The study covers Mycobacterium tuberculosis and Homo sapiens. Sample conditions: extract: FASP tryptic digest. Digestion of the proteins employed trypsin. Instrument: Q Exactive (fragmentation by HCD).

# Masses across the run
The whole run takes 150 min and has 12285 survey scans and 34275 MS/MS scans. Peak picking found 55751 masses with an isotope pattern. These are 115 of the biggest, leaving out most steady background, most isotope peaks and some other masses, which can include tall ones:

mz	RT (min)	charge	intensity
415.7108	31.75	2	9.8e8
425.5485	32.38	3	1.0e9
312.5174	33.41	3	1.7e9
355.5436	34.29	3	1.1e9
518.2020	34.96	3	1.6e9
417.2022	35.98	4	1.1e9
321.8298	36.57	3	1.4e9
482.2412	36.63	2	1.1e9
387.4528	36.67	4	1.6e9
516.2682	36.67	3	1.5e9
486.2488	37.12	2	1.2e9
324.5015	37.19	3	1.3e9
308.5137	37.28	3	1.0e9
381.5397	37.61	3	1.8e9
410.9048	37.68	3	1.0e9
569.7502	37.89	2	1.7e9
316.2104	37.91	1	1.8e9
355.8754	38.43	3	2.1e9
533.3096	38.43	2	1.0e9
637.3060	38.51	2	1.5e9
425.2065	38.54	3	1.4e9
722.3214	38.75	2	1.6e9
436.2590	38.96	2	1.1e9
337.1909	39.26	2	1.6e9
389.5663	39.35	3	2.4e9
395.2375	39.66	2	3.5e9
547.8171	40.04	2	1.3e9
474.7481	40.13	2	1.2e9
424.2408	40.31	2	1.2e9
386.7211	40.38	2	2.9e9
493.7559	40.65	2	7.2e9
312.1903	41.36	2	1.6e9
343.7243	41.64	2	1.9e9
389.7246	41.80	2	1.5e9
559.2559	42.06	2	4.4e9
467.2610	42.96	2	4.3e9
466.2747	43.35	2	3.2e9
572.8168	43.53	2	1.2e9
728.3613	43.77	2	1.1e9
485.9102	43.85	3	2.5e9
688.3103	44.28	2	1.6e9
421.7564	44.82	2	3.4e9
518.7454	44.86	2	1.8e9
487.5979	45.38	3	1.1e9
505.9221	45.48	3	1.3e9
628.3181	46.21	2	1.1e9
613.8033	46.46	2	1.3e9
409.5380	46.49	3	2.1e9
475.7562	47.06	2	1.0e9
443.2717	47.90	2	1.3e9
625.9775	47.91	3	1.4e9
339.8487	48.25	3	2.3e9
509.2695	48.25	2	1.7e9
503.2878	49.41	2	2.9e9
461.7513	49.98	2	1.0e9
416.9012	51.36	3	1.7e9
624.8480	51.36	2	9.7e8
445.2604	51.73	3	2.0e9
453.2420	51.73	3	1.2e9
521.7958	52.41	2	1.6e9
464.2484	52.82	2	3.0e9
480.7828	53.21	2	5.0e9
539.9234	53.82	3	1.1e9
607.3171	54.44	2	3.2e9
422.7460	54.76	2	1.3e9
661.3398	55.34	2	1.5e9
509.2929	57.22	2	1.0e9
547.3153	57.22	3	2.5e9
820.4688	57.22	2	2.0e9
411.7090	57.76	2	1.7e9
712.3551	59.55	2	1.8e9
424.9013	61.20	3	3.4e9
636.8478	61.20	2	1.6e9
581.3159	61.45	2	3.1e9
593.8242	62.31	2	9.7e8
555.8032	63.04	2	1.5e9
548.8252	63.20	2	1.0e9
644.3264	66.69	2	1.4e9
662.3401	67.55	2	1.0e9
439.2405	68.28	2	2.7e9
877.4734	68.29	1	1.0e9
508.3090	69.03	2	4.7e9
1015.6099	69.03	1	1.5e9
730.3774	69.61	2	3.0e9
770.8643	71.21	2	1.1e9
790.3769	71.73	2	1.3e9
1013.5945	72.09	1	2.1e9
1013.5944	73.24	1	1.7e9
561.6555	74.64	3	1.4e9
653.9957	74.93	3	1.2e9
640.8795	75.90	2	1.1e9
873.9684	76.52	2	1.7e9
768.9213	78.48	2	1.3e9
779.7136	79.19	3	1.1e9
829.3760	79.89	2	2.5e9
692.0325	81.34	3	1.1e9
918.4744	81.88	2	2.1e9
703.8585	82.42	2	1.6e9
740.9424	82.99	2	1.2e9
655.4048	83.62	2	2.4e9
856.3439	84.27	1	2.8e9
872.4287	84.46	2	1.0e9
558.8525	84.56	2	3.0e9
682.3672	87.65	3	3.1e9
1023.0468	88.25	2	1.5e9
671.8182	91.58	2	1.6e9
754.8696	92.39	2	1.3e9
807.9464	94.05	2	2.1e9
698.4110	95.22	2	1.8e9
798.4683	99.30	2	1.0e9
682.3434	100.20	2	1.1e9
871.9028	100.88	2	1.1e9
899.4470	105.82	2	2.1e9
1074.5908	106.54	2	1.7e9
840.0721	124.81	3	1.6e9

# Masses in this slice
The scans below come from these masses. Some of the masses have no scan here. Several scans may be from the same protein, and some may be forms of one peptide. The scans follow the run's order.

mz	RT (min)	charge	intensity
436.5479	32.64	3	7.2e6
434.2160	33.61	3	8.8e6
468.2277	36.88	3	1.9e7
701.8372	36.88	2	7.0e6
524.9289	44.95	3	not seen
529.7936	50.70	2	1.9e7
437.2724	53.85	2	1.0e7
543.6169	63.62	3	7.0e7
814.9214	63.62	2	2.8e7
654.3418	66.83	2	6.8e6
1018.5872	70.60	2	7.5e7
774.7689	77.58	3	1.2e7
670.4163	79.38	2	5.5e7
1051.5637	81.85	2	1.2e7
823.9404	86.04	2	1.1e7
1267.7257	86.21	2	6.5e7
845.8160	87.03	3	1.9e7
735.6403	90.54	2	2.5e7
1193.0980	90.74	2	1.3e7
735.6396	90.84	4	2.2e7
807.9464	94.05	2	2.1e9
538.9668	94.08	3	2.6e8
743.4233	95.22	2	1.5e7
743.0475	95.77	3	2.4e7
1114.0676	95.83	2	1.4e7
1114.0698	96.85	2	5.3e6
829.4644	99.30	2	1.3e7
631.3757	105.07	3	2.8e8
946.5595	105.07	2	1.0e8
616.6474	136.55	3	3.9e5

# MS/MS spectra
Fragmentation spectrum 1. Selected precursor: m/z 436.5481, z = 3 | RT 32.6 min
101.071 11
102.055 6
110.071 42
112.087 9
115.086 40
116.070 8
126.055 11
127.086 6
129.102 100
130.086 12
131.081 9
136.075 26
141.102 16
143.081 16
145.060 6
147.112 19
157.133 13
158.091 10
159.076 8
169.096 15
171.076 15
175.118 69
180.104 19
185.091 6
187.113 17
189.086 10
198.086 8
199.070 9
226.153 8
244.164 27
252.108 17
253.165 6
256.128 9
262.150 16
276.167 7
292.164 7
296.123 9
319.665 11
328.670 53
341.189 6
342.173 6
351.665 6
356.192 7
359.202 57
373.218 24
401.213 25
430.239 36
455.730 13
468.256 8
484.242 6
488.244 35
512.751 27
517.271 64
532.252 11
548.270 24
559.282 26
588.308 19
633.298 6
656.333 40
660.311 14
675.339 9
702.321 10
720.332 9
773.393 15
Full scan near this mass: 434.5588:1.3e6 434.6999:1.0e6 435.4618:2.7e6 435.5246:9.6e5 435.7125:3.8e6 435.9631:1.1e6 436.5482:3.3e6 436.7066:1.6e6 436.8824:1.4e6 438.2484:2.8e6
Interpretation: IRM[Oxidation]DTSASGPTR
ID confidence: 0.99
Other possibilities: -
Peak annotations:
- imm R-NH3, 112.09
- b2-NH3²⁺, 127.09
- y1-NH3, 158.09
- y1, 175.12
- y3²⁺, 187.11
- b2-NH3, 253.17
- int. GPT, 256.13
- y2, 276.17
- b6-H2O²⁺, 351.67
- y3-NH3, 356.19
- y3, 373.22
- y4, 430.24
- b4-CH4SO, 468.26
- y5, 517.27
- b4, 532.25
- y6, 588.31
- b5, 633.30
- b6-CH4SO, 656.33
- y7, 675.34
- b6-H2O, 702.32
- b6, 720.33

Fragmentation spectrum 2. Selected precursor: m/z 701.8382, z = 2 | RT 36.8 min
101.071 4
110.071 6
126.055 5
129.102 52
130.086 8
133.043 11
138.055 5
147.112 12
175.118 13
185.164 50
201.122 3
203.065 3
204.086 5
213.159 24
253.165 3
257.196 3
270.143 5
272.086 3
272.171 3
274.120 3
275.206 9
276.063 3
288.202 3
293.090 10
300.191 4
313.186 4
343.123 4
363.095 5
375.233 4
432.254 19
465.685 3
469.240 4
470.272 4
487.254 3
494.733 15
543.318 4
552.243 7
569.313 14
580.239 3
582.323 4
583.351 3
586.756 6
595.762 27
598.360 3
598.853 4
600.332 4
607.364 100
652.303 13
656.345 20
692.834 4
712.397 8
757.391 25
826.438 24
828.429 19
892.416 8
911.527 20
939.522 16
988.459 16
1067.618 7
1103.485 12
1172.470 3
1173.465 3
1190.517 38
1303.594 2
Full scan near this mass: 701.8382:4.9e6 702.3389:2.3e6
Interpretation: VLSDC[Carbamidomethyl]ATSHGSLR
ID confidence: 0.99
Other possibilities: -
Peak annotations:
- imm H, 110.07
- imm C(cam), 133.04
- y1, 175.12
- a2, 185.16
- int. LS, 201.12
- int. SD, 203.07
- b2, 213.16
- int. DC[Carbamidomethyl], 276.06
- y2, 288.20
- b3, 300.19
- int. SDC[Carbamidomethyl], 363.10
- y3, 375.23
- y4, 432.25
- y9²⁺, 494.73
- y10²⁺, 552.24
- y5, 569.31
- y11-H2O²⁺, 586.76
- y11²⁺, 595.76
- y12²⁺, 652.30
- y6, 656.35
- p-H2O²⁺, 692.83
- y7, 757.39
- y8, 828.43
- y9, 988.46
- y10, 1103.49
- y11, 1190.52
- y12, 1303.59

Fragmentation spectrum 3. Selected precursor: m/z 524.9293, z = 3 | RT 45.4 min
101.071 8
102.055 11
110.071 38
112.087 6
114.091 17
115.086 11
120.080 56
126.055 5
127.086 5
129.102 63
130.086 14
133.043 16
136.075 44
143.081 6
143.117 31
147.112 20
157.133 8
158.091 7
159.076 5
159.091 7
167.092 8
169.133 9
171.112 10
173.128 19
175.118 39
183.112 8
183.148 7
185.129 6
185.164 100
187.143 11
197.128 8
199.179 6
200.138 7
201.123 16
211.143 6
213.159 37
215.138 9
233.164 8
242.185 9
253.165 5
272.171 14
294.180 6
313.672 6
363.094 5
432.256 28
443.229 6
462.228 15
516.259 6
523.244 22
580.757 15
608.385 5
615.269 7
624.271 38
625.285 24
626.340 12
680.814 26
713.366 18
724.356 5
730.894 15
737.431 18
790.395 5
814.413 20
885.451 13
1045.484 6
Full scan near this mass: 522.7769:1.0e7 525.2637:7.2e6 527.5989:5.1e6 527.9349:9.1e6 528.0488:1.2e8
Compared with scan 2, this peptide measures about 170.10 Da heavier. Shared peaks include that scan's y1 and y4. Shifted by that mass, divided by the ion's charge: scan 2's y11²⁺ to 680.81 (y12²⁺ here).
Interpretation: LVLSDC[Carbamidomethyl]ATSH[Carbamidomethyl]GSLR
ID confidence: 0.75
Other possibilities: -
Peak annotations:
- imm H, 110.07
- imm R-NH3, 112.09
- imm C(cam), 133.04
- y1-NH3, 158.09
- int. LS-CO, 173.13
- y1, 175.12
- int. LS-H2O, 183.11
- a2, 185.16
- int. LS, 201.12
- b2, 213.16
- y5²⁺, 313.67
- int. SDC[Carbamidomethyl], 363.09
- y4, 432.26
- y8²⁺, 443.23
- y9²⁺, 523.24
- y10²⁺, 580.76
- y11-H2O²⁺, 615.27
- y11²⁺, 624.27
- y5, 626.34
- y12²⁺, 680.81
- y6, 713.37
- y7, 814.41
- y8, 885.45
- y9, 1045.48

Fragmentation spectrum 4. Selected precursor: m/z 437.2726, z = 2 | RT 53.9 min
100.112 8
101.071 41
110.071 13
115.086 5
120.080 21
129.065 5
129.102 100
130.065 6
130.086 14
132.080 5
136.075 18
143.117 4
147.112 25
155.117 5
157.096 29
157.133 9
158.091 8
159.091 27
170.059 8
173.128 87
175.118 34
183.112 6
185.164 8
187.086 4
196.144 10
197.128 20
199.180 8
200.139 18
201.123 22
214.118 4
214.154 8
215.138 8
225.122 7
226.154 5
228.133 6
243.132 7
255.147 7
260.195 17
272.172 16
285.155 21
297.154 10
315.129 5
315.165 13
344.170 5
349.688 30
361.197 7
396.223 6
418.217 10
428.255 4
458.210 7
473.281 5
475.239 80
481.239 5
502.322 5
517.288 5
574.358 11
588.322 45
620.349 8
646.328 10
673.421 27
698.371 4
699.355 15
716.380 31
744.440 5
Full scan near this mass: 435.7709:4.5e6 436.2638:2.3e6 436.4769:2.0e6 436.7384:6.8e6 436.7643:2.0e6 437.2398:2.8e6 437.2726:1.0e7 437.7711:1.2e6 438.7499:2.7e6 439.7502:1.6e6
Interpretation: SLVNTVLK
ID confidence: 0.98
Other possibilities: -
Peak annotations:
- y1-H2O, 129.10
- y1-NH3, 130.09
- y1, 147.11
- a2, 173.13
- b2-H2O, 183.11
- b2, 201.12
- y2, 260.20
- int. VNT-H2O, 297.15
- int. VNT, 315.17
- b4-H2O, 396.22
- y5, 574.36
- y6, 673.42

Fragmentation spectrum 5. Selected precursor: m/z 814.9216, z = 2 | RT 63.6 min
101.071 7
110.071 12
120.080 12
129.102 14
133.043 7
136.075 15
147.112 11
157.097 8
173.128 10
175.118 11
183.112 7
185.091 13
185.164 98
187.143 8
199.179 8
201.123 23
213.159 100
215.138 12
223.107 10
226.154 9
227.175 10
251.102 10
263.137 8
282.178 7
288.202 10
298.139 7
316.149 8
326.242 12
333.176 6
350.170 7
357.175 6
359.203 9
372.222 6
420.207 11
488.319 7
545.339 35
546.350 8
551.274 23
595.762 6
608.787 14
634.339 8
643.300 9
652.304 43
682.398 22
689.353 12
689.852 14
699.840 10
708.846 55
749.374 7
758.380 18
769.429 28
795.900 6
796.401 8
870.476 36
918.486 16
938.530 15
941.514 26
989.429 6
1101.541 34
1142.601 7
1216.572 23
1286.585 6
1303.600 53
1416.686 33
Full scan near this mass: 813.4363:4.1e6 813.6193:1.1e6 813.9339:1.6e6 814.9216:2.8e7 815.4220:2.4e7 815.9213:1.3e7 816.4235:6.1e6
Interpretation: LVLSDC[Carbamidomethyl]ATSHGSLRI
ID confidence: 0.99
Other possibilities: -
Peak annotations:
- imm H, 110.07
- imm C(cam), 133.04
- int. LS-CO, 173.13
- int. LS-H2O, 183.11
- a2, 185.16
- int. LS, 201.12
- b2, 213.16
- y2, 288.20
- int. LSD-H2O, 298.14
- int. LSD, 316.15
- b3, 326.24
- y4, 488.32
- y5, 545.34
- y10²⁺, 551.27
- y11²⁺, 608.79
- y12-H2O²⁺, 643.30
- y12²⁺, 652.30
- y6, 682.40
- y13-H2O²⁺, 699.84
- y13²⁺, 708.85
- b14²⁺, 749.37
- y14²⁺, 758.38
- y7, 769.43
- y8, 870.48
- y9, 941.51
- y10, 1101.54
- y11, 1216.57
- y12-NH3, 1286.59
- y12, 1303.60
- y13, 1416.69

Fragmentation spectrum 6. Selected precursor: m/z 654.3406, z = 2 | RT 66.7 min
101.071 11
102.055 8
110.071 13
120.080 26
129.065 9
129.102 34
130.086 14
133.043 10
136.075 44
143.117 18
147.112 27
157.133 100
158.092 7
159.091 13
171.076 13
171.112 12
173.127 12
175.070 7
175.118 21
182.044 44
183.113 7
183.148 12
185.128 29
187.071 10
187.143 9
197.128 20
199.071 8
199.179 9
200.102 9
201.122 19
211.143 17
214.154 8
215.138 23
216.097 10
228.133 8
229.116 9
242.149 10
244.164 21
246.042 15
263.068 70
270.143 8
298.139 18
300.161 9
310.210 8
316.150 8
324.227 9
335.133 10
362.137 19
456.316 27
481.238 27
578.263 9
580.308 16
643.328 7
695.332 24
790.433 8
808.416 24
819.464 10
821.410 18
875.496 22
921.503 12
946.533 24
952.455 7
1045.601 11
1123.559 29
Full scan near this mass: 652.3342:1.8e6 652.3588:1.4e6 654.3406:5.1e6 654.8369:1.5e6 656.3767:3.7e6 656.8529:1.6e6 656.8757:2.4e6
Interpretation: DM[Oxidation]VAGFNTPLVK
ID confidence: 0.65
Other possibilities: -
Peak annotations:
- imm F, 120.08
- y1-H2O, 129.10
- y1-NH3, 130.09
- y1, 147.11
- b2-CH4SO, 199.07
- int. VAG, 228.13
- b2, 263.07
- b3-CH4SO, 298.14
- int. PLV, 310.21
- b3, 362.14
- y4, 456.32
- y8, 875.50
- y9, 946.53
- y10, 1045.60

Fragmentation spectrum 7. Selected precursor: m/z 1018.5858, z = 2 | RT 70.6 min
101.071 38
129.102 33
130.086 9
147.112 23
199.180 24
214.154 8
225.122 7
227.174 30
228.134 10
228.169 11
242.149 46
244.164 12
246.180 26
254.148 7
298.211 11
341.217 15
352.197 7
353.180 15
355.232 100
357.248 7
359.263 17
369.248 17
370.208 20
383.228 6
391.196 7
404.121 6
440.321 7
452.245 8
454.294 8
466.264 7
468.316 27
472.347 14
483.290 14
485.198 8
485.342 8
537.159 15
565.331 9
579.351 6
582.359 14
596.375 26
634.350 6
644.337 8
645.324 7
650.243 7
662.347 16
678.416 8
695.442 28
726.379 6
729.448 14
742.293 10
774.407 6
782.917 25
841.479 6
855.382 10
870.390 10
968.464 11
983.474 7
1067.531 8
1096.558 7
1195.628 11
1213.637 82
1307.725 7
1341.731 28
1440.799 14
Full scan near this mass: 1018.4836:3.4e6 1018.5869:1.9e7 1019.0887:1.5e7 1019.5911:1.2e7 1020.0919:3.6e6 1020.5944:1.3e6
Interpretation: ILQLQVKPSANDQELLVK
ID confidence: 0.99
Other possibilities: -
Peak annotations:
- imm Q, 101.07
- y1-H2O, 129.10
- y1-NH3, 130.09
- y1, 147.11
- a2, 199.18
- int. LQ-CO, 214.15
- b2, 227.17
- int. QV, 228.13
- y2-H2O, 228.17
- int. LQ, 242.15
- y2, 246.18
- int. LQV, 341.22
- b3, 355.23
- y3, 359.26
- int. QLQ, 370.21
- a4, 440.32
- b4, 468.32
- y4, 472.35
- int. LQLQ, 483.29
- int. PSAND, 485.20
- b5-NH3, 579.35
- b5, 596.38
- b6-NH3, 678.42
- b6, 695.44
- y6, 729.45
- b14-NH3²⁺, 774.41
- b14²⁺, 782.92
- y15²⁺, 841.48
- y11-H2O, 1195.63
- y11, 1213.64
- b12, 1307.73
- y12, 1341.73
- y13, 1440.80

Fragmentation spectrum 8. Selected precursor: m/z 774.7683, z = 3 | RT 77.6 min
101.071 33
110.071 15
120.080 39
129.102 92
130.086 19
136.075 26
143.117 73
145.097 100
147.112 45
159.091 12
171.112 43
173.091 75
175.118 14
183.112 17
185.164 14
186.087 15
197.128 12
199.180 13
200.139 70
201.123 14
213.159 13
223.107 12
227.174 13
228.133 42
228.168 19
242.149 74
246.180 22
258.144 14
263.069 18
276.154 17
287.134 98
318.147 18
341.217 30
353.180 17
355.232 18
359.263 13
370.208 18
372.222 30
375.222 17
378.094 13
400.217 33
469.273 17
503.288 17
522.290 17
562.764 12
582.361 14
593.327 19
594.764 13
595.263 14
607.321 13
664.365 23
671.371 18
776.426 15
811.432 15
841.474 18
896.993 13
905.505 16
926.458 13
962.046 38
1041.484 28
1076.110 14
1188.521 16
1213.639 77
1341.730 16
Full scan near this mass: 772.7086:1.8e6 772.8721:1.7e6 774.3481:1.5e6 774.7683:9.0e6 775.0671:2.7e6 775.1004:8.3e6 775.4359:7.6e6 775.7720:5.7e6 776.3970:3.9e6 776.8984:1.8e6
Relative to scan 7, this peptide measures about 286.13 Da heavier. Shared peaks include scan 7's y1, y2, y3, y11, y12 and y15²⁺.
Interpretation: TANILQLQVKPSANDQELLVK
ID confidence: 0.99
Other possibilities: -
Peak annotations:
- imm Q, 101.07
- y1-H2O, 129.10
- y1-NH3, 130.09
- a2, 145.10
- y1, 147.11
- b2, 173.09
- y2-H2O, 228.17
- y2, 246.18
- b3, 287.13
- int. NIL, 341.22
- int. ILQ, 355.23
- y3, 359.26
- int. QLQ, 370.21
- a4, 372.22
- b4, 400.22
- int. NILQ, 469.27
- y11²⁺, 607.32
- y12²⁺, 671.37
- y14-NH3²⁺, 776.43
- y15²⁺, 841.47
- y16-NH3²⁺, 896.99
- y16²⁺, 905.51
- y17²⁺, 962.05
- y11, 1213.64
- y12, 1341.73

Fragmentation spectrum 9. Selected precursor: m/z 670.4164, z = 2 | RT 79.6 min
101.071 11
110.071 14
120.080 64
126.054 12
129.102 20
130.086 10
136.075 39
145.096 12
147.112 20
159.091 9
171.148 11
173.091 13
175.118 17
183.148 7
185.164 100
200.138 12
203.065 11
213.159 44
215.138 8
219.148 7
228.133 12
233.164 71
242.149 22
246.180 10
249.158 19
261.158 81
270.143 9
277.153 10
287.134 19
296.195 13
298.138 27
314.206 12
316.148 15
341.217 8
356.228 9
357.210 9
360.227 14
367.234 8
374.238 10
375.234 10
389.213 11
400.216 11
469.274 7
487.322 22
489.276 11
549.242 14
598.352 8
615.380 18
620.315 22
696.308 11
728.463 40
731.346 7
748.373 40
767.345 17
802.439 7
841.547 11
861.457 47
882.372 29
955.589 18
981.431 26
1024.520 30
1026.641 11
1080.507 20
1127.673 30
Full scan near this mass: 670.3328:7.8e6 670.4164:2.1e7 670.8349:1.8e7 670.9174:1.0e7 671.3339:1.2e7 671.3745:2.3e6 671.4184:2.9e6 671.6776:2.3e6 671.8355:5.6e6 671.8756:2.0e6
Interpretation: VITANILQLQVK
ID confidence: 0.99
Other possibilities: -
Peak annotations:
- imm Q, 101.07
- y1-H2O, 129.10
- y1-NH3, 130.09
- y1, 147.11
- a2, 185.16
- b2, 213.16
- y2, 246.18
- int. TAN, 287.13
- b3-H2O, 296.20
- b3, 314.21
- int. NIL, 341.22
- y3-H2O, 356.23
- y3-NH3, 357.21
- b4-H2O, 367.23
- y3, 374.24
- int. ITAN, 400.22
- int. NILQ, 469.27
- y4, 487.32
- y5-NH3, 598.35
- y5, 615.38
- y6, 728.46
- y7, 841.55
- y8, 955.59
- y10, 1127.67

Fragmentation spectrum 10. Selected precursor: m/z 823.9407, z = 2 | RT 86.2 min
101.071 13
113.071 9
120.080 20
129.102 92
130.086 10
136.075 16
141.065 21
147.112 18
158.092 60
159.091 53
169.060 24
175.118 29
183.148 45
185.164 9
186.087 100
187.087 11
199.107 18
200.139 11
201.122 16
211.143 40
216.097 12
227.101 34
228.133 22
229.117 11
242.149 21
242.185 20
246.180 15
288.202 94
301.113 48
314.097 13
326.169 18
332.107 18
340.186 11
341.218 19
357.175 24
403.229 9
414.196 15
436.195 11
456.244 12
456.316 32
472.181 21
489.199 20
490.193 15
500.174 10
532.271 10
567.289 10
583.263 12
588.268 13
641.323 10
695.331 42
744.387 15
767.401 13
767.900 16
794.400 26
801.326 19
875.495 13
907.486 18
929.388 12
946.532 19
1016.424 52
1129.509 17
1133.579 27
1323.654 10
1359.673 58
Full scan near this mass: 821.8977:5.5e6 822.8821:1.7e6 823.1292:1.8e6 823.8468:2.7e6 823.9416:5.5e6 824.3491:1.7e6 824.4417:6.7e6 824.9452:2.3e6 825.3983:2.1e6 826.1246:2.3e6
Interpretation: IPLDM[Dioxidation]VAGFNTPLVK
ID confidence: 0.75
Other possibilities: -
Peak annotations:
- imm F, 120.08
- y1-H2O, 129.10
- y1-NH3, 130.09
- y1, 147.11
- a2, 183.15
- b2, 211.14
- y2, 246.18
- y4, 456.32
- y14²⁺, 767.40
- y14²⁺ iso1, 767.90
- y8, 875.50
- y9, 946.53
- y12, 1323.65

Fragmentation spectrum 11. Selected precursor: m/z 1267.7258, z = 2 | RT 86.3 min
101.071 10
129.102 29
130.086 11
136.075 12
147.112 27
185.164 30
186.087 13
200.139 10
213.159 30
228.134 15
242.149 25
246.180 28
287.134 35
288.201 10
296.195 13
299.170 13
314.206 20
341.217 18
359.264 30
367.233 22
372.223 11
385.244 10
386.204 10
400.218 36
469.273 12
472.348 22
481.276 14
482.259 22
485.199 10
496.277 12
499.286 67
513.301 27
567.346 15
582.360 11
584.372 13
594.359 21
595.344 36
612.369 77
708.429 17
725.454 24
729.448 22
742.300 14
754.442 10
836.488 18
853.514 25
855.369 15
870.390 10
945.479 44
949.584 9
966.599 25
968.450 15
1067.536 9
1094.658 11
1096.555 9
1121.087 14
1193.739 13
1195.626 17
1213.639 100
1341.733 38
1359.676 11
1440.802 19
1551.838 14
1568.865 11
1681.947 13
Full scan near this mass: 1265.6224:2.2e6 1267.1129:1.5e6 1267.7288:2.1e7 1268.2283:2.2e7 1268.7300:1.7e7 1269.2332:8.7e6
Relative to scan 8, this peptide measures about 212.15 Da heavier. Recurring here: scan 8's y1, y2, y3, y11 and y12. Shifted by that mass: that scan's b2 to 385.24 (b4 here), b3 to 499.29 (b5 here), b4 to 612.37 (b6 here).
Interpretation: VITANILQLQVKPSANDQELLVK
ID confidence: 0.99
Other possibilities: -
Peak annotations:
- imm Q, 101.07
- y1-H2O, 129.10
- y1-NH3, 130.09
- y1, 147.11
- a2, 185.16
- int. AN, 186.09
- int. NI-CO, 200.14
- b2, 213.16
- int. NI, 228.13
- int. LQ, 242.15
- y2, 246.18
- int. TAN, 287.13
- b3-H2O, 296.20
- int. ANI, 299.17
- b3, 314.21
- int. NIL, 341.22
- y3, 359.26
- b4-H2O, 367.23
- b4, 385.24
- int. ITAN, 400.22
- int. NILQ, 469.27
- y4, 472.35
- b5-H2O, 481.28
- b5-NH3, 482.26
- int. PSAND, 485.20
- b5, 499.29
- a6, 584.37
- b6-H2O, 594.36
- b6-NH3, 595.34
- b6, 612.37
- b7-NH3, 708.43
- b7, 725.45
- y6, 729.45
- b8-NH3, 836.49
- b8, 853.51
- b9, 966.60
- b10, 1094.66
- y11-H2O, 1195.63
- y11, 1213.64
- y12, 1341.73
- y13, 1440.80
- y14-NH3, 1551.84
- y14, 1568.87
- y15, 1681.95

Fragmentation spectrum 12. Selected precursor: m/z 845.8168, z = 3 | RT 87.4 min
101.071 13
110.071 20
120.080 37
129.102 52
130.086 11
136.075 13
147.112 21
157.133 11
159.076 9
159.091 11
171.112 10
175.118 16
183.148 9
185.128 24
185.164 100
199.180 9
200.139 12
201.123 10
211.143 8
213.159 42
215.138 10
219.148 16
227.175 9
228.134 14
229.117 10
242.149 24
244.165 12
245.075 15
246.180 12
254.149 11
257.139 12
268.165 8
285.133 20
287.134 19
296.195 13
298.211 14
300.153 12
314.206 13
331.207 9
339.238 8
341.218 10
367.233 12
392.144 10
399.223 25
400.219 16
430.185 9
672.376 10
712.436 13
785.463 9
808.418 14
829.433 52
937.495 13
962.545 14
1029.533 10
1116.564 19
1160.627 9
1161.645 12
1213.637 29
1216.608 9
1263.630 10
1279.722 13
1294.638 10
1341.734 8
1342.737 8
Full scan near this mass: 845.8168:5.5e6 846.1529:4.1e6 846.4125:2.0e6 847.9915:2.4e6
Interpretation: VITANILQLQVKPSANDQELLVK picked at isotope +1
ID confidence: 0.45
Other possibilities: VITANILQ[Deamidated]LQVKPSANDQELLVK 0.15; VITANILQLQ[Deamidated]VKPSANDQELLVK 0.15; VITAN[Deamidated]ILQLQVKPSANDQELLVK 0.10
Peak annotations for the first candidate:
- imm Q, 101.07
- y1-H2O, 129.10
- y1-NH3, 130.09
- y1, 147.11
- a2, 185.16
- b2, 213.16
- y2, 246.18
- int. TAN, 287.13
- b3-H2O, 296.20
- b3, 314.21
- int. NIL, 341.22
- b4-H2O, 367.23
- int. ITAN, 400.22
- y21²⁺, 1161.65
- y11, 1213.64
- y12, 1341.73
- y12 iso1, 1342.74

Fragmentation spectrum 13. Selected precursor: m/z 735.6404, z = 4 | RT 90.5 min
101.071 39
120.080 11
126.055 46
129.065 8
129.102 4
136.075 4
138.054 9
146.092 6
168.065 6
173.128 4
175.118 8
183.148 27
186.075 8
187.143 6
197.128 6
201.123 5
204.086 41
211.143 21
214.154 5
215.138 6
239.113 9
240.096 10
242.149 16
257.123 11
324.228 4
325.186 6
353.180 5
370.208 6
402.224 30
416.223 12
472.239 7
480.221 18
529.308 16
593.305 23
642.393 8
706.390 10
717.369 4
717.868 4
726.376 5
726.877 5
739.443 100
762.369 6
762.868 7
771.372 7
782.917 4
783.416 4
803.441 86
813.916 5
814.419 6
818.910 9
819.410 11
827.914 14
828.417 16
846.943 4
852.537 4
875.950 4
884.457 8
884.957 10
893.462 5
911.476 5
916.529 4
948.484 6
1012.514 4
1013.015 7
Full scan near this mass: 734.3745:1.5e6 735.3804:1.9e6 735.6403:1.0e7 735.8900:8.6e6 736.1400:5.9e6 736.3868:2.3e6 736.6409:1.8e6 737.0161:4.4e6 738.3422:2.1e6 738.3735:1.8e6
Interpretation: LTQELKDHN[HexNAc]ATSILQQLPLLSAM[Oxidation]R
ID confidence: 0.60
Other possibilities: LTQELKDHNATS[HexNAc]ILQQLPLLSAM[Oxidation]R 0.15; LTQELKDHNAT[HexNAc]SILQQLPLLSAM[Oxidation]R 0.10
Peak annotations for the first candidate:
- imm Q, 101.07
- y1, 175.12
- a2, 187.14
- b2-H2O, 197.13
- b2, 215.14
- int. LPL, 324.23
- b3-H2O, 325.19
- int. LQQ, 370.21
- y7²⁺, 402.22
- y4-CH4SO, 416.22
- b4, 472.24
- y4, 480.22
- y5-CH4SO, 529.31
- y5, 593.31
- y6-CH4SO, 642.39
- y6, 706.39
- y7-CH4SO, 739.44
- b12-H2O²⁺, 762.37
- b12-H2O²⁺ iso1, 762.87
- b12²⁺, 771.37
- y7, 803.44
- b13-H2O²⁺, 818.91
- b13-H2O²⁺ iso1, 819.41
- b13²⁺, 827.91
- b13²⁺ iso1, 828.42
- b14-NH3²⁺, 875.95
- b14²⁺, 884.46
- b14²⁺ iso1, 884.96
- y8, 916.53
- b15²⁺, 948.48
- b16²⁺, 1012.51
- b16²⁺ iso1, 1013.02

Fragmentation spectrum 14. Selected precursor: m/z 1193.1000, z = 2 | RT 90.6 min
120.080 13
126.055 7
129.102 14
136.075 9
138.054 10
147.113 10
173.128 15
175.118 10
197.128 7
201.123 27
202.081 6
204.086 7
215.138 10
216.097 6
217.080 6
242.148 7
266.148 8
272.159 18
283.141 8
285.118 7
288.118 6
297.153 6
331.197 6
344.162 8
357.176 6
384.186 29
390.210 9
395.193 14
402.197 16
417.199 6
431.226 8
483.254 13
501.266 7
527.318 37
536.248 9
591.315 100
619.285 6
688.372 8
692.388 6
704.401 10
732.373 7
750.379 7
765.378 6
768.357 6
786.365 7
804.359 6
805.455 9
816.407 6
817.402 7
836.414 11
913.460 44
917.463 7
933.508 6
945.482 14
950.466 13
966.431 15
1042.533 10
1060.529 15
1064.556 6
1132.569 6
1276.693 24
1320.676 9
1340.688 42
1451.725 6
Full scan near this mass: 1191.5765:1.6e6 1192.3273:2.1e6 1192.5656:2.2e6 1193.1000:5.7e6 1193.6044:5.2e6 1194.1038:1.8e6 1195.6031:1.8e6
Interpretation: VTNSVSSELQPYFQTLPVM[Oxidation]TK
ID confidence: 0.99
Other possibilities: -
Peak annotations:
- imm F, 120.08
- y1-H2O, 129.10
- imm Y, 136.08
- y1, 147.11
- a2, 173.13
- int. PV, 197.13
- b2, 201.12
- int. NS, 202.08
- int. TL, 215.14
- int. TN, 216.10
- int. SE, 217.08
- int. LQ, 242.15
- b3-H2O, 297.15
- y3-CH4SO, 331.20
- int. PVM[Oxidation], 344.16
- b4-H2O, 384.19
- y3, 395.19
- b4, 402.20
- int. SSEL, 417.20
- b5-H2O, 483.25
- b5, 501.27
- y5-CH4SO, 527.32
- int. QPYF, 536.25
- y5, 591.32
- y6, 704.40
- int. PYFQTL, 750.38
- b8-H2O, 786.37
- b8, 804.36
- y7, 805.46
- b9, 917.46
- y8, 933.51
- y11-CH4SO, 1276.69
- y11, 1340.69
- y12-NH3, 1451.73

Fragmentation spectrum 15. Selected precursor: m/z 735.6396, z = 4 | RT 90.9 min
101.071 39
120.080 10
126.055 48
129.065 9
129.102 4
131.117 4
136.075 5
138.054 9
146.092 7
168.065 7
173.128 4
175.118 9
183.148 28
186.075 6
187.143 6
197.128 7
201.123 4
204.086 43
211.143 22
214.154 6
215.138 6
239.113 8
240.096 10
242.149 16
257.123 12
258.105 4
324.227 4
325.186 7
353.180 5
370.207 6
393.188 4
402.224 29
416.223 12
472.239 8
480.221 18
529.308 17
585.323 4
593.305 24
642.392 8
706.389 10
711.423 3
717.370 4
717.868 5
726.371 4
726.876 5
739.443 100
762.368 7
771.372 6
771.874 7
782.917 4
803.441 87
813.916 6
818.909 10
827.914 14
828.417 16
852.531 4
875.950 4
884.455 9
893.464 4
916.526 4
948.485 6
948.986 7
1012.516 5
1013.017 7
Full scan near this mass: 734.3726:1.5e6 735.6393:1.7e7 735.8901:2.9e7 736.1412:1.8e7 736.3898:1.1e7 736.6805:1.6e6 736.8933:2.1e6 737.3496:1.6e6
Interpretation: LTQELKDHN[HexNAc]ATSILQQLPLLSAM[Oxidation]R
ID confidence: 0.65
Other possibilities: LTQELKDHNATS[HexNAc]ILQQLPLLSAM[Oxidation]R 0.15; LTQELKDHNAT[HexNAc]SILQQLPLLSAM[Oxidation]R 0.10
Peak annotations for the first candidate:
- imm Q, 101.07
- y1, 175.12
- a2, 187.14
- b2-H2O, 197.13
- b2, 215.14
- int. LPL, 324.23
- b3-H2O, 325.19
- int. LQQ, 370.21
- y3, 393.19
- y7²⁺, 402.22
- y4-CH4SO, 416.22
- b4, 472.24
- y4, 480.22
- y5-CH4SO, 529.31
- b5, 585.32
- y5, 593.31
- y6-CH4SO, 642.39
- y6, 706.39
- y7-CH4SO, 739.44
- b12-H2O²⁺, 762.37
- b12²⁺, 771.37
- b12²⁺ iso1, 771.87
- y7, 803.44
- b13-H2O²⁺, 818.91
- b13²⁺, 827.91
- b13²⁺ iso1, 828.42
- y8-CH4SO, 852.53
- b14-NH3²⁺, 875.95
- b14²⁺, 884.46
- y8, 916.53
- b15²⁺, 948.49
- b15²⁺ iso1, 948.99
- b16²⁺, 1012.52
- b16²⁺ iso1, 1013.02

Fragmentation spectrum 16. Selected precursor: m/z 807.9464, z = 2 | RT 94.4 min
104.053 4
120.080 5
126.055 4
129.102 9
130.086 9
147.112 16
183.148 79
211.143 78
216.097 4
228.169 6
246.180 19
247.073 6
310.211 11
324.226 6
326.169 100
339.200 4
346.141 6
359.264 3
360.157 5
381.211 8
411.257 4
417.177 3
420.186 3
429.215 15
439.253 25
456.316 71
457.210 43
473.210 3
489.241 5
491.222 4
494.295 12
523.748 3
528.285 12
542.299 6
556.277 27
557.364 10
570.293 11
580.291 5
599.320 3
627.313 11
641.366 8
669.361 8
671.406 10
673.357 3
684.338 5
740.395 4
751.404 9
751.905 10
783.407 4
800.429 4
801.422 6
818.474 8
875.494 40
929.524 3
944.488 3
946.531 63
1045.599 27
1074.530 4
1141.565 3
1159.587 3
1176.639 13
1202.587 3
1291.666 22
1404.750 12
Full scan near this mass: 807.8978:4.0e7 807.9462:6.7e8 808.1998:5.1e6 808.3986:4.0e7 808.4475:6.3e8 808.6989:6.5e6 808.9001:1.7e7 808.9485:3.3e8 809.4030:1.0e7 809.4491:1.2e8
Interpretation: IPLDMVAGFNTPLVK
ID confidence: 0.99
Other possibilities: -
Peak annotations:
- imm M, 104.05
- imm F, 120.08
- y1-H2O, 129.10
- y1-NH3, 130.09
- y1, 147.11
- a2, 183.15
- b2, 211.14
- int. NT, 216.10
- y2-H2O, 228.17
- y2, 246.18
- int. DM, 247.07
- int. PLV, 310.21
- b3, 324.23
- int. PLD, 326.17
- int. DMV, 346.14
- y3, 359.26
- int. LDM, 360.16
- a4, 411.26
- int. DMVA, 417.18
- int. GFNT, 420.19
- b4, 439.25
- y4, 456.32
- int. PLDM, 457.21
- a5, 542.30
- int. PLDMV, 556.28
- y5, 557.36
- b5, 570.29
- int. PLDMVA, 627.31
- a6, 641.37
- b6, 669.36
- y6, 671.41
- b7, 740.40
- y14²⁺, 751.40
- y14²⁺ iso1, 751.91
- y7, 818.47
- y8, 875.49
- b9, 944.49
- y9, 946.53
- y10, 1045.60
- b11-H2O, 1141.57
- b11, 1159.59
- y11, 1176.64
- y12, 1291.67
- y13, 1404.75

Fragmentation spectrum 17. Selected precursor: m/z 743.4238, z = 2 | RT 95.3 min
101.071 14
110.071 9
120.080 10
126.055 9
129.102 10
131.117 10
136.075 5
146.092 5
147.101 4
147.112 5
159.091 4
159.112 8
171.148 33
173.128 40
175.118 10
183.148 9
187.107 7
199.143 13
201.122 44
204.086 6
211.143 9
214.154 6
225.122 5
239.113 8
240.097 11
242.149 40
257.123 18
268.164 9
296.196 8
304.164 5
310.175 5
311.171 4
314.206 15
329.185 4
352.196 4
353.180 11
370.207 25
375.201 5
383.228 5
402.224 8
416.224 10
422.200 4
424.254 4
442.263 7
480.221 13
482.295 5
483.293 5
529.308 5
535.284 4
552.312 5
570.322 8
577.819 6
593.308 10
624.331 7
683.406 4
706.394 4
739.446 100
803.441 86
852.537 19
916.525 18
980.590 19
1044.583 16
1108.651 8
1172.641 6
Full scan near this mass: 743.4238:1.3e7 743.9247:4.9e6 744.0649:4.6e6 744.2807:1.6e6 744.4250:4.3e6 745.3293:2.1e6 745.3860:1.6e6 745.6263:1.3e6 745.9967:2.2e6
Interpretation: SILQQLPLLSAM[Oxidation]R
ID confidence: 0.99
Other possibilities: -
Peak annotations:
- imm Q, 101.07
- a2, 173.13
- y1, 175.12
- b2, 201.12
- b3-H2O, 296.20
- b3, 314.21
- int. LQQ, 370.21
- y7²⁺, 402.22
- y4-CH4SO, 416.22
- b4-H2O, 424.25
- b4, 442.26
- y4, 480.22
- int. PLLSA, 482.30
- int. ILQQ, 483.29
- y5-CH4SO, 529.31
- b5-H2O, 552.31
- b5, 570.32
- y10-H2O²⁺, 577.82
- y5, 593.31
- b6, 683.41
- y6, 706.39
- y7-CH4SO, 739.45
- y7, 803.44
- y8, 916.53
- y9-CH4SO, 980.59
- y9, 1044.58
- y10, 1172.64

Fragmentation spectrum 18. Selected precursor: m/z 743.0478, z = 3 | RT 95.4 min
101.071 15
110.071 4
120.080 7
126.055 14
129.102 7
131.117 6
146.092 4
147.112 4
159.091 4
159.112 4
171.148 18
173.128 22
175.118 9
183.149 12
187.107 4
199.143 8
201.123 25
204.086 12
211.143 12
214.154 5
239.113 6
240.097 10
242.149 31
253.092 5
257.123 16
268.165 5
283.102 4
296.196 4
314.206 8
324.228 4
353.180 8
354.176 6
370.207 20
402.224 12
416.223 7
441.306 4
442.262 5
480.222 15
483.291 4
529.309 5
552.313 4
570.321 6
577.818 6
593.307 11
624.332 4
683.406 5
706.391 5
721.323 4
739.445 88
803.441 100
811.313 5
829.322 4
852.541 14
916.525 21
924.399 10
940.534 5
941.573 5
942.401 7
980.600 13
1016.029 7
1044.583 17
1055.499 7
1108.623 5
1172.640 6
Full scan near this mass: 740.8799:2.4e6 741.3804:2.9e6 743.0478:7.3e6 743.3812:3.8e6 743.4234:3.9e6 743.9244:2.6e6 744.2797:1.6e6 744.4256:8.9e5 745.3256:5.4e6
Against scan 17, the neutral mass is about 741.29 Da heavier. Recurring here: that scan's y4, y5, y6, y7, y7²⁺, y8, y9 and y10. Shifted by that mass: scan 17's b3 to 1055.50 (b8 here).
Interpretation: DHN[HexNAc]ATSILQQLPLLSAM[Oxidation]R
ID confidence: 0.60
Other possibilities: DHNATS[HexNAc]ILQQLPLLSAM[Oxidation]R 0.15; DHNAT[HexNAc]SILQQLPLLSAM[Oxidation]R 0.10
Peak annotations for the first candidate:
- imm Q, 101.07
- imm H, 110.07
- y1, 175.12
- b2, 253.09
- int. SIL-H2O, 296.20
- int. SIL, 314.21
- int. LPL, 324.23
- int. LQQ, 370.21
- y7²⁺, 402.22
- y4-CH4SO, 416.22
- int. SILQ, 442.26
- y4, 480.22
- int. ILQQ, 483.29
- y5-CH4SO, 529.31
- y10-H2O²⁺, 577.82
- y5, 593.31
- y6, 706.39
- y7-CH4SO, 739.45
- y7, 803.44
- b6-H2O, 811.31
- b6, 829.32
- y8, 916.53
- b7-H2O, 924.40
- y9, 1044.58
- b8, 1055.50
- y10, 1172.64

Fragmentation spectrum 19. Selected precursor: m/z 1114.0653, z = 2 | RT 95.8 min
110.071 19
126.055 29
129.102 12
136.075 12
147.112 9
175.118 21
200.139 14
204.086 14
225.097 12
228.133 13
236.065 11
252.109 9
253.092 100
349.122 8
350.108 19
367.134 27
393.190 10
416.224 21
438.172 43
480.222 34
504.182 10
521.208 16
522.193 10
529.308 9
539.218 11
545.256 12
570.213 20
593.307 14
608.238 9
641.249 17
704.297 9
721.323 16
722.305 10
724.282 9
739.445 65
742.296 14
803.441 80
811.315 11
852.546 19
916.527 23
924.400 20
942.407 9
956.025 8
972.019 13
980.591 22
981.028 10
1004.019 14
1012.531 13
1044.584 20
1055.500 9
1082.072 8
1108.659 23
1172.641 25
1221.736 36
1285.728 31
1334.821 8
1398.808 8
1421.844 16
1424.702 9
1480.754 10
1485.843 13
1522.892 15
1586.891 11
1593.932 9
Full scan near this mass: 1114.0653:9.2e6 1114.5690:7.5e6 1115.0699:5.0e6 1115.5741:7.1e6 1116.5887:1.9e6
Interpretation: DHN[HexNAc]ATSILQQLPLLSAM[Oxidation]R
ID confidence: 0.30
Other possibilities: DHNAT[HexNAc]SILQQLPLLSAM[Oxidation]R 0.15; DHNATS[HexNAc]ILQQLPLLSAM[Oxidation]R 0.10
Peak annotations for the first candidate:
- imm H, 110.07
- y1, 175.12
- a2, 225.10
- b2, 253.09
- y3, 393.19
- y4-CH4SO, 416.22
- y4, 480.22
- y5-CH4SO, 529.31
- b3, 570.21
- y5, 593.31
- b4, 641.25
- b5-H2O, 724.28
- y7-CH4SO, 739.45
- b5, 742.30
- y7, 803.44
- b6-H2O, 811.32
- y8, 916.53
- b7-H2O, 924.40
- b7, 942.41
- y9-CH4SO, 980.59
- y9, 1044.58
- b8, 1055.50
- p-CH4SO²⁺, 1082.07
- y10, 1172.64
- y11, 1285.73
- y12, 1398.81
- y13-CH4SO, 1421.84
- b11, 1424.70
- y13, 1485.84
- y14-CH4SO, 1522.89
- y14, 1586.89
- y15-CH4SO, 1593.93

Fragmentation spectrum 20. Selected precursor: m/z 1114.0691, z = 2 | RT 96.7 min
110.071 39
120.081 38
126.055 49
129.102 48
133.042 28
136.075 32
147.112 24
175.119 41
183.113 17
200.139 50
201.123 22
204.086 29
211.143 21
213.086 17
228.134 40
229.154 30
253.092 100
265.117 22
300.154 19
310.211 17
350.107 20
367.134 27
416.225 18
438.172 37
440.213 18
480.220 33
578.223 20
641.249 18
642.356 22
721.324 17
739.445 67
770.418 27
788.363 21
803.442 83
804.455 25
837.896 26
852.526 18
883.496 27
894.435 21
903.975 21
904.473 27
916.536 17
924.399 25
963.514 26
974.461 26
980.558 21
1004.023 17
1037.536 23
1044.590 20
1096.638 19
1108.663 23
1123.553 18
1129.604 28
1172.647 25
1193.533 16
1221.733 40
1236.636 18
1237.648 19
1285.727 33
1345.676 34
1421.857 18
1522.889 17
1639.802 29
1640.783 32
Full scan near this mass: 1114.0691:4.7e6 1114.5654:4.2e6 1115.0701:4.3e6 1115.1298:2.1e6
Against scan 17, the neutral mass is about 741.29 Da heavier. Recurring here: scan 17's y1, y4, y7, y9 and y10.
Interpretation: DHNATS[HexNAc]ILQQLPLLSAM[Oxidation]R
ID confidence: 0.50
Other possibilities: DHNAT[HexNAc]SILQQLPLLSAM[Oxidation]R 0.30
Peak annotations for the first candidate:
- imm H, 110.07
- y1, 175.12
- b2, 253.09
- b3-NH3, 350.11
- b3, 367.13
- y4-CH4SO, 416.23
- b4, 438.17
- y4, 480.22
- y7-CH4SO, 739.45
- y7, 803.44
- y8-CH4SO, 852.53
- b7-H2O, 924.40
- y9, 1044.59
- y10, 1172.65
- y11-CH4SO, 1221.73
- y11, 1285.73

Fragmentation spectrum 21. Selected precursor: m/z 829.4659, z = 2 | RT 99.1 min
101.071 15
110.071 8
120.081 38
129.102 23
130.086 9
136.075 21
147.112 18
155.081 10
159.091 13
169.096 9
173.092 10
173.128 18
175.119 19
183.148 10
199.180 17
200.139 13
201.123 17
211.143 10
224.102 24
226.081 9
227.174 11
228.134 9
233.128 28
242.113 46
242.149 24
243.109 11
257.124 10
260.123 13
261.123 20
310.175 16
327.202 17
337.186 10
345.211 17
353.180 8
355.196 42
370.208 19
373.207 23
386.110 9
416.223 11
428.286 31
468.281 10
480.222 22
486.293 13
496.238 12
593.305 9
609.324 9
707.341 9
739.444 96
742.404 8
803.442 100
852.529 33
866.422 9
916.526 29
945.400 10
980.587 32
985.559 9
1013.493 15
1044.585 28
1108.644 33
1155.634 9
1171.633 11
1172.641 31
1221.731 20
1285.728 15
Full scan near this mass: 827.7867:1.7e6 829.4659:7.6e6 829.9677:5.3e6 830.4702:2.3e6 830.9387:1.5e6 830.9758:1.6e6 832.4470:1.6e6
Against scan 17, this peptide measures about 172.08 Da heavier. Shared peaks include scan 17's y1, y4, y5, y7, y8, y9 and y10. Moved by the same mass: scan 17's b2 to 373.21 (b4 here), b3 to 486.29 (b5 here), b5 to 742.40 (b7 here).
Interpretation: ATSILQQLPLLSAM[Oxidation]R
ID confidence: 0.99
Other possibilities: -
Peak annotations:
- imm Q, 101.07
- b2-H2O, 155.08
- b2, 173.09
- y1, 175.12
- b3-H2O, 242.11
- b3, 260.12
- a4, 345.21
- b4-H2O, 355.20
- int. LQQ, 370.21
- b4, 373.21
- y4-CH4SO, 416.22
- b5-H2O, 468.28
- y4, 480.22
- b5, 486.29
- y5, 593.31
- y7-CH4SO, 739.44
- b7, 742.40
- y7, 803.44
- y8-CH4SO, 852.53
- y8, 916.53
- y9-CH4SO, 980.59
- y9, 1044.59
- y10-CH4SO, 1108.64
- y10, 1172.64
- y11-CH4SO, 1221.73
- y11, 1285.73

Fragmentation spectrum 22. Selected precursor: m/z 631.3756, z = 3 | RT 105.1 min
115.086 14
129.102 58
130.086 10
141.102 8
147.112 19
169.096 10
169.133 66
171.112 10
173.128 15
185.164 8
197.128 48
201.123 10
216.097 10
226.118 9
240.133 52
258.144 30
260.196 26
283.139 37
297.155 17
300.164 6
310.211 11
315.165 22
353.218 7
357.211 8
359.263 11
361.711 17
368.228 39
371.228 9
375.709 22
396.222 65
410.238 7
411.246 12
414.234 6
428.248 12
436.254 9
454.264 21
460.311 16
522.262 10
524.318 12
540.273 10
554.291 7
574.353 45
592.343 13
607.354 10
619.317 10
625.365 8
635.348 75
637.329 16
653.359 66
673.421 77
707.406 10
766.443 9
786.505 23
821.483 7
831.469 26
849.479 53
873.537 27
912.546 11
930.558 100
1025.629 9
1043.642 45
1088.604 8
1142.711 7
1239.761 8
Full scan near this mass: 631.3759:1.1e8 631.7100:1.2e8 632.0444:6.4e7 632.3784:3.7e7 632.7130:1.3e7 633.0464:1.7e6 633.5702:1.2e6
Against scan 4, this peptide measures about 1018.57 Da heavier. Recurring here: scan 4's y1, y2, y5 and y6.
Interpretation: EKPAGGIPVLGSLVNTVLK
ID confidence: 0.99
Other possibilities: -
Peak annotations:
- y1-H2O, 129.10
- y1-NH3, 130.09
- y1, 147.11
- b3-H2O²⁺, 169.10
- int. PV-CO, 169.13
- int. GI, 171.11
- int. SL-CO, 173.13
- int. PV, 197.13
- int. SL, 201.12
- int. NT, 216.10
- int. PAG, 226.12
- b2-H2O, 240.13
- b2, 258.14
- y2, 260.20
- int. PAGG, 283.14
- int. VNT-H2O, 297.16
- int. IPV, 310.21
- int. VNT, 315.17
- int. VLGS, 357.21
- y3, 359.26
- int. LGSL, 371.23
- b8²⁺, 375.71
- int. PAGGI, 396.22
- int. SLVN, 414.23
- int. LVNT, 428.25
- int. PVLGS, 454.26
- y4, 460.31
- b6-H2O, 522.26
- b6, 540.27
- y5, 574.35
- a7, 625.37
- b7-H2O, 635.35
- b7, 653.36
- y6, 673.42
- y7, 786.51
- a9, 821.48
- b9-H2O, 831.47
- b9, 849.48
- y8, 873.54
- y9-H2O, 912.55
- y9, 930.56
- y10-H2O, 1025.63
- y10, 1043.64
- b12-H2O, 1088.60
- y11, 1142.71
- y12, 1239.76

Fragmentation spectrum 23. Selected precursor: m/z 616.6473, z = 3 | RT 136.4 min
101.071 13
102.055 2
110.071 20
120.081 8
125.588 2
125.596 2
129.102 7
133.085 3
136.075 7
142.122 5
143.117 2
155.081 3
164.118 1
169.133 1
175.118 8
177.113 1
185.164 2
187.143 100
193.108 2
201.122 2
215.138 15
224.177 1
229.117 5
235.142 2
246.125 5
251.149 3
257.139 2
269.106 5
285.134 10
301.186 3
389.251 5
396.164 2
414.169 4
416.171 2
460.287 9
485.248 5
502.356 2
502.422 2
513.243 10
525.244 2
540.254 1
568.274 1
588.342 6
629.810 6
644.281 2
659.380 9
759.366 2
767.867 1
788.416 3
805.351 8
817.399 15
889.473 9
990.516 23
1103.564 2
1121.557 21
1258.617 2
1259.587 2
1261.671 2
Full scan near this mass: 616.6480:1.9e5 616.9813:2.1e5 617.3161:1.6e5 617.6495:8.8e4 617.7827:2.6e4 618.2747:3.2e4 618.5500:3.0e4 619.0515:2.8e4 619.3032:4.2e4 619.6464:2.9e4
Interpretation: TIVEFHMTTEAQATIR
ID confidence: 0.99
Other possibilities: -
Peak annotations:
- imm Q, 101.07
- imm E, 102.06
- imm H, 110.07
- imm F, 120.08
- y1, 175.12
- a2, 187.14
- int. VE-CO, 201.12
- b2, 215.14
- int. VE, 229.12
- int. FH-CO, 257.14
- int. HM, 269.11
- int. FH, 285.13
- y3, 389.25
- int. FHM, 416.17
- y4, 460.29
- int. VEFH, 513.24
- y5, 588.34
- y11²⁺, 629.81
- y6, 659.38
- y13²⁺, 767.87
- y7, 788.42
- y14²⁺, 817.40
- y8, 889.47
- y9, 990.52
- y10, 1121.56
- y11, 1258.62

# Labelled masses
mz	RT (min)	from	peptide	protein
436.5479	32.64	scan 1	IRM[Oxidation]DTSASGPTR	BPIFB1
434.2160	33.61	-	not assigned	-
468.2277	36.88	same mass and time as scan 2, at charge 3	VLSDC[Carbamidomethyl]ATSHGSLR	BPIFB1
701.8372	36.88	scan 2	VLSDC[Carbamidomethyl]ATSHGSLR	BPIFB1
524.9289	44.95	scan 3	LVLSDC[Carbamidomethyl]ATSH[Carbamidomethyl]GSLR (uncertain)	BPIFB1, if the peptide is right
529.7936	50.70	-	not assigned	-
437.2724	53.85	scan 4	SLVNTVLK	BPIFB1
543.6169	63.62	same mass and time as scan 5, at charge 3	LVLSDC[Carbamidomethyl]ATSHGSLRI	BPIFB1
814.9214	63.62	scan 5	LVLSDC[Carbamidomethyl]ATSHGSLRI	BPIFB1
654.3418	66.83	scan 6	DM[Oxidation]VAGFNTPLVK (uncertain)	BPIFB1, if the peptide is right
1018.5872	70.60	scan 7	ILQLQVKPSANDQELLVK	BPIFB1
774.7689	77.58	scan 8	TANILQLQVKPSANDQELLVK	BPIFB1
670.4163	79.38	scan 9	VITANILQLQVK	BPIFB1
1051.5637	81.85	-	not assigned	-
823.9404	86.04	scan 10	IPLDM[Dioxidation]VAGFNTPLVK (uncertain)	BPIFB1, if the peptide is right
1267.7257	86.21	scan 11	VITANILQLQVKPSANDQELLVK	BPIFB1
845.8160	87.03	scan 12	VITANILQLQVKPSANDQELLVK picked at isotope +1 (modification uncertain)	BPIFB1
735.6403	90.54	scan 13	LTQELKDHN[HexNAc]ATSILQQLPLLSAM[Oxidation]R (site uncertain)	BPIFB1
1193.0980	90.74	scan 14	VTNSVSSELQPYFQTLPVM[Oxidation]TK	BPI
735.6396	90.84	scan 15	LTQELKDHN[HexNAc]ATSILQQLPLLSAM[Oxidation]R (site uncertain)	BPIFB1
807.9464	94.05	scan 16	IPLDMVAGFNTPLVK	BPIFB1
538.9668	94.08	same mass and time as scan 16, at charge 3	IPLDMVAGFNTPLVK	BPIFB1
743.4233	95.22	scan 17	SILQQLPLLSAM[Oxidation]R	BPIFB1
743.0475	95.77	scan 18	DHN[HexNAc]ATSILQQLPLLSAM[Oxidation]R (site uncertain)	BPIFB1
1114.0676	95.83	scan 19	DHN[HexNAc]ATSILQQLPLLSAM[Oxidation]R (only a guess)	BPIFB1, if the peptide is right
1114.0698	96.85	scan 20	DHNATS[HexNAc]ILQQLPLLSAM[Oxidation]R (uncertain)	BPIFB1, if the peptide is right
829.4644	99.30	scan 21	ATSILQQLPLLSAM[Oxidation]R	BPIFB1
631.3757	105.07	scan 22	EKPAGGIPVLGSLVNTVLK	BPIFB1
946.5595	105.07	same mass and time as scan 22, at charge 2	EKPAGGIPVLGSLVNTVLK	BPIFB1
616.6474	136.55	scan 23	TIVEFHMTTEAQATIR	BPIFB1

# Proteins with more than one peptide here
- Scans 1, 2, 4, 5, 7, 8, 9, 11, 12, 13, 15, 16, 17, 18, 21, 22 and 23: 15 peptides of BPI fold-containing family B member 1 (BPIFB1, Q8TDL5). These scans cover residues 40-82 and 89-167 of its 484 residues. Scans 3, 6, 10, 19 and 20 may belong here too.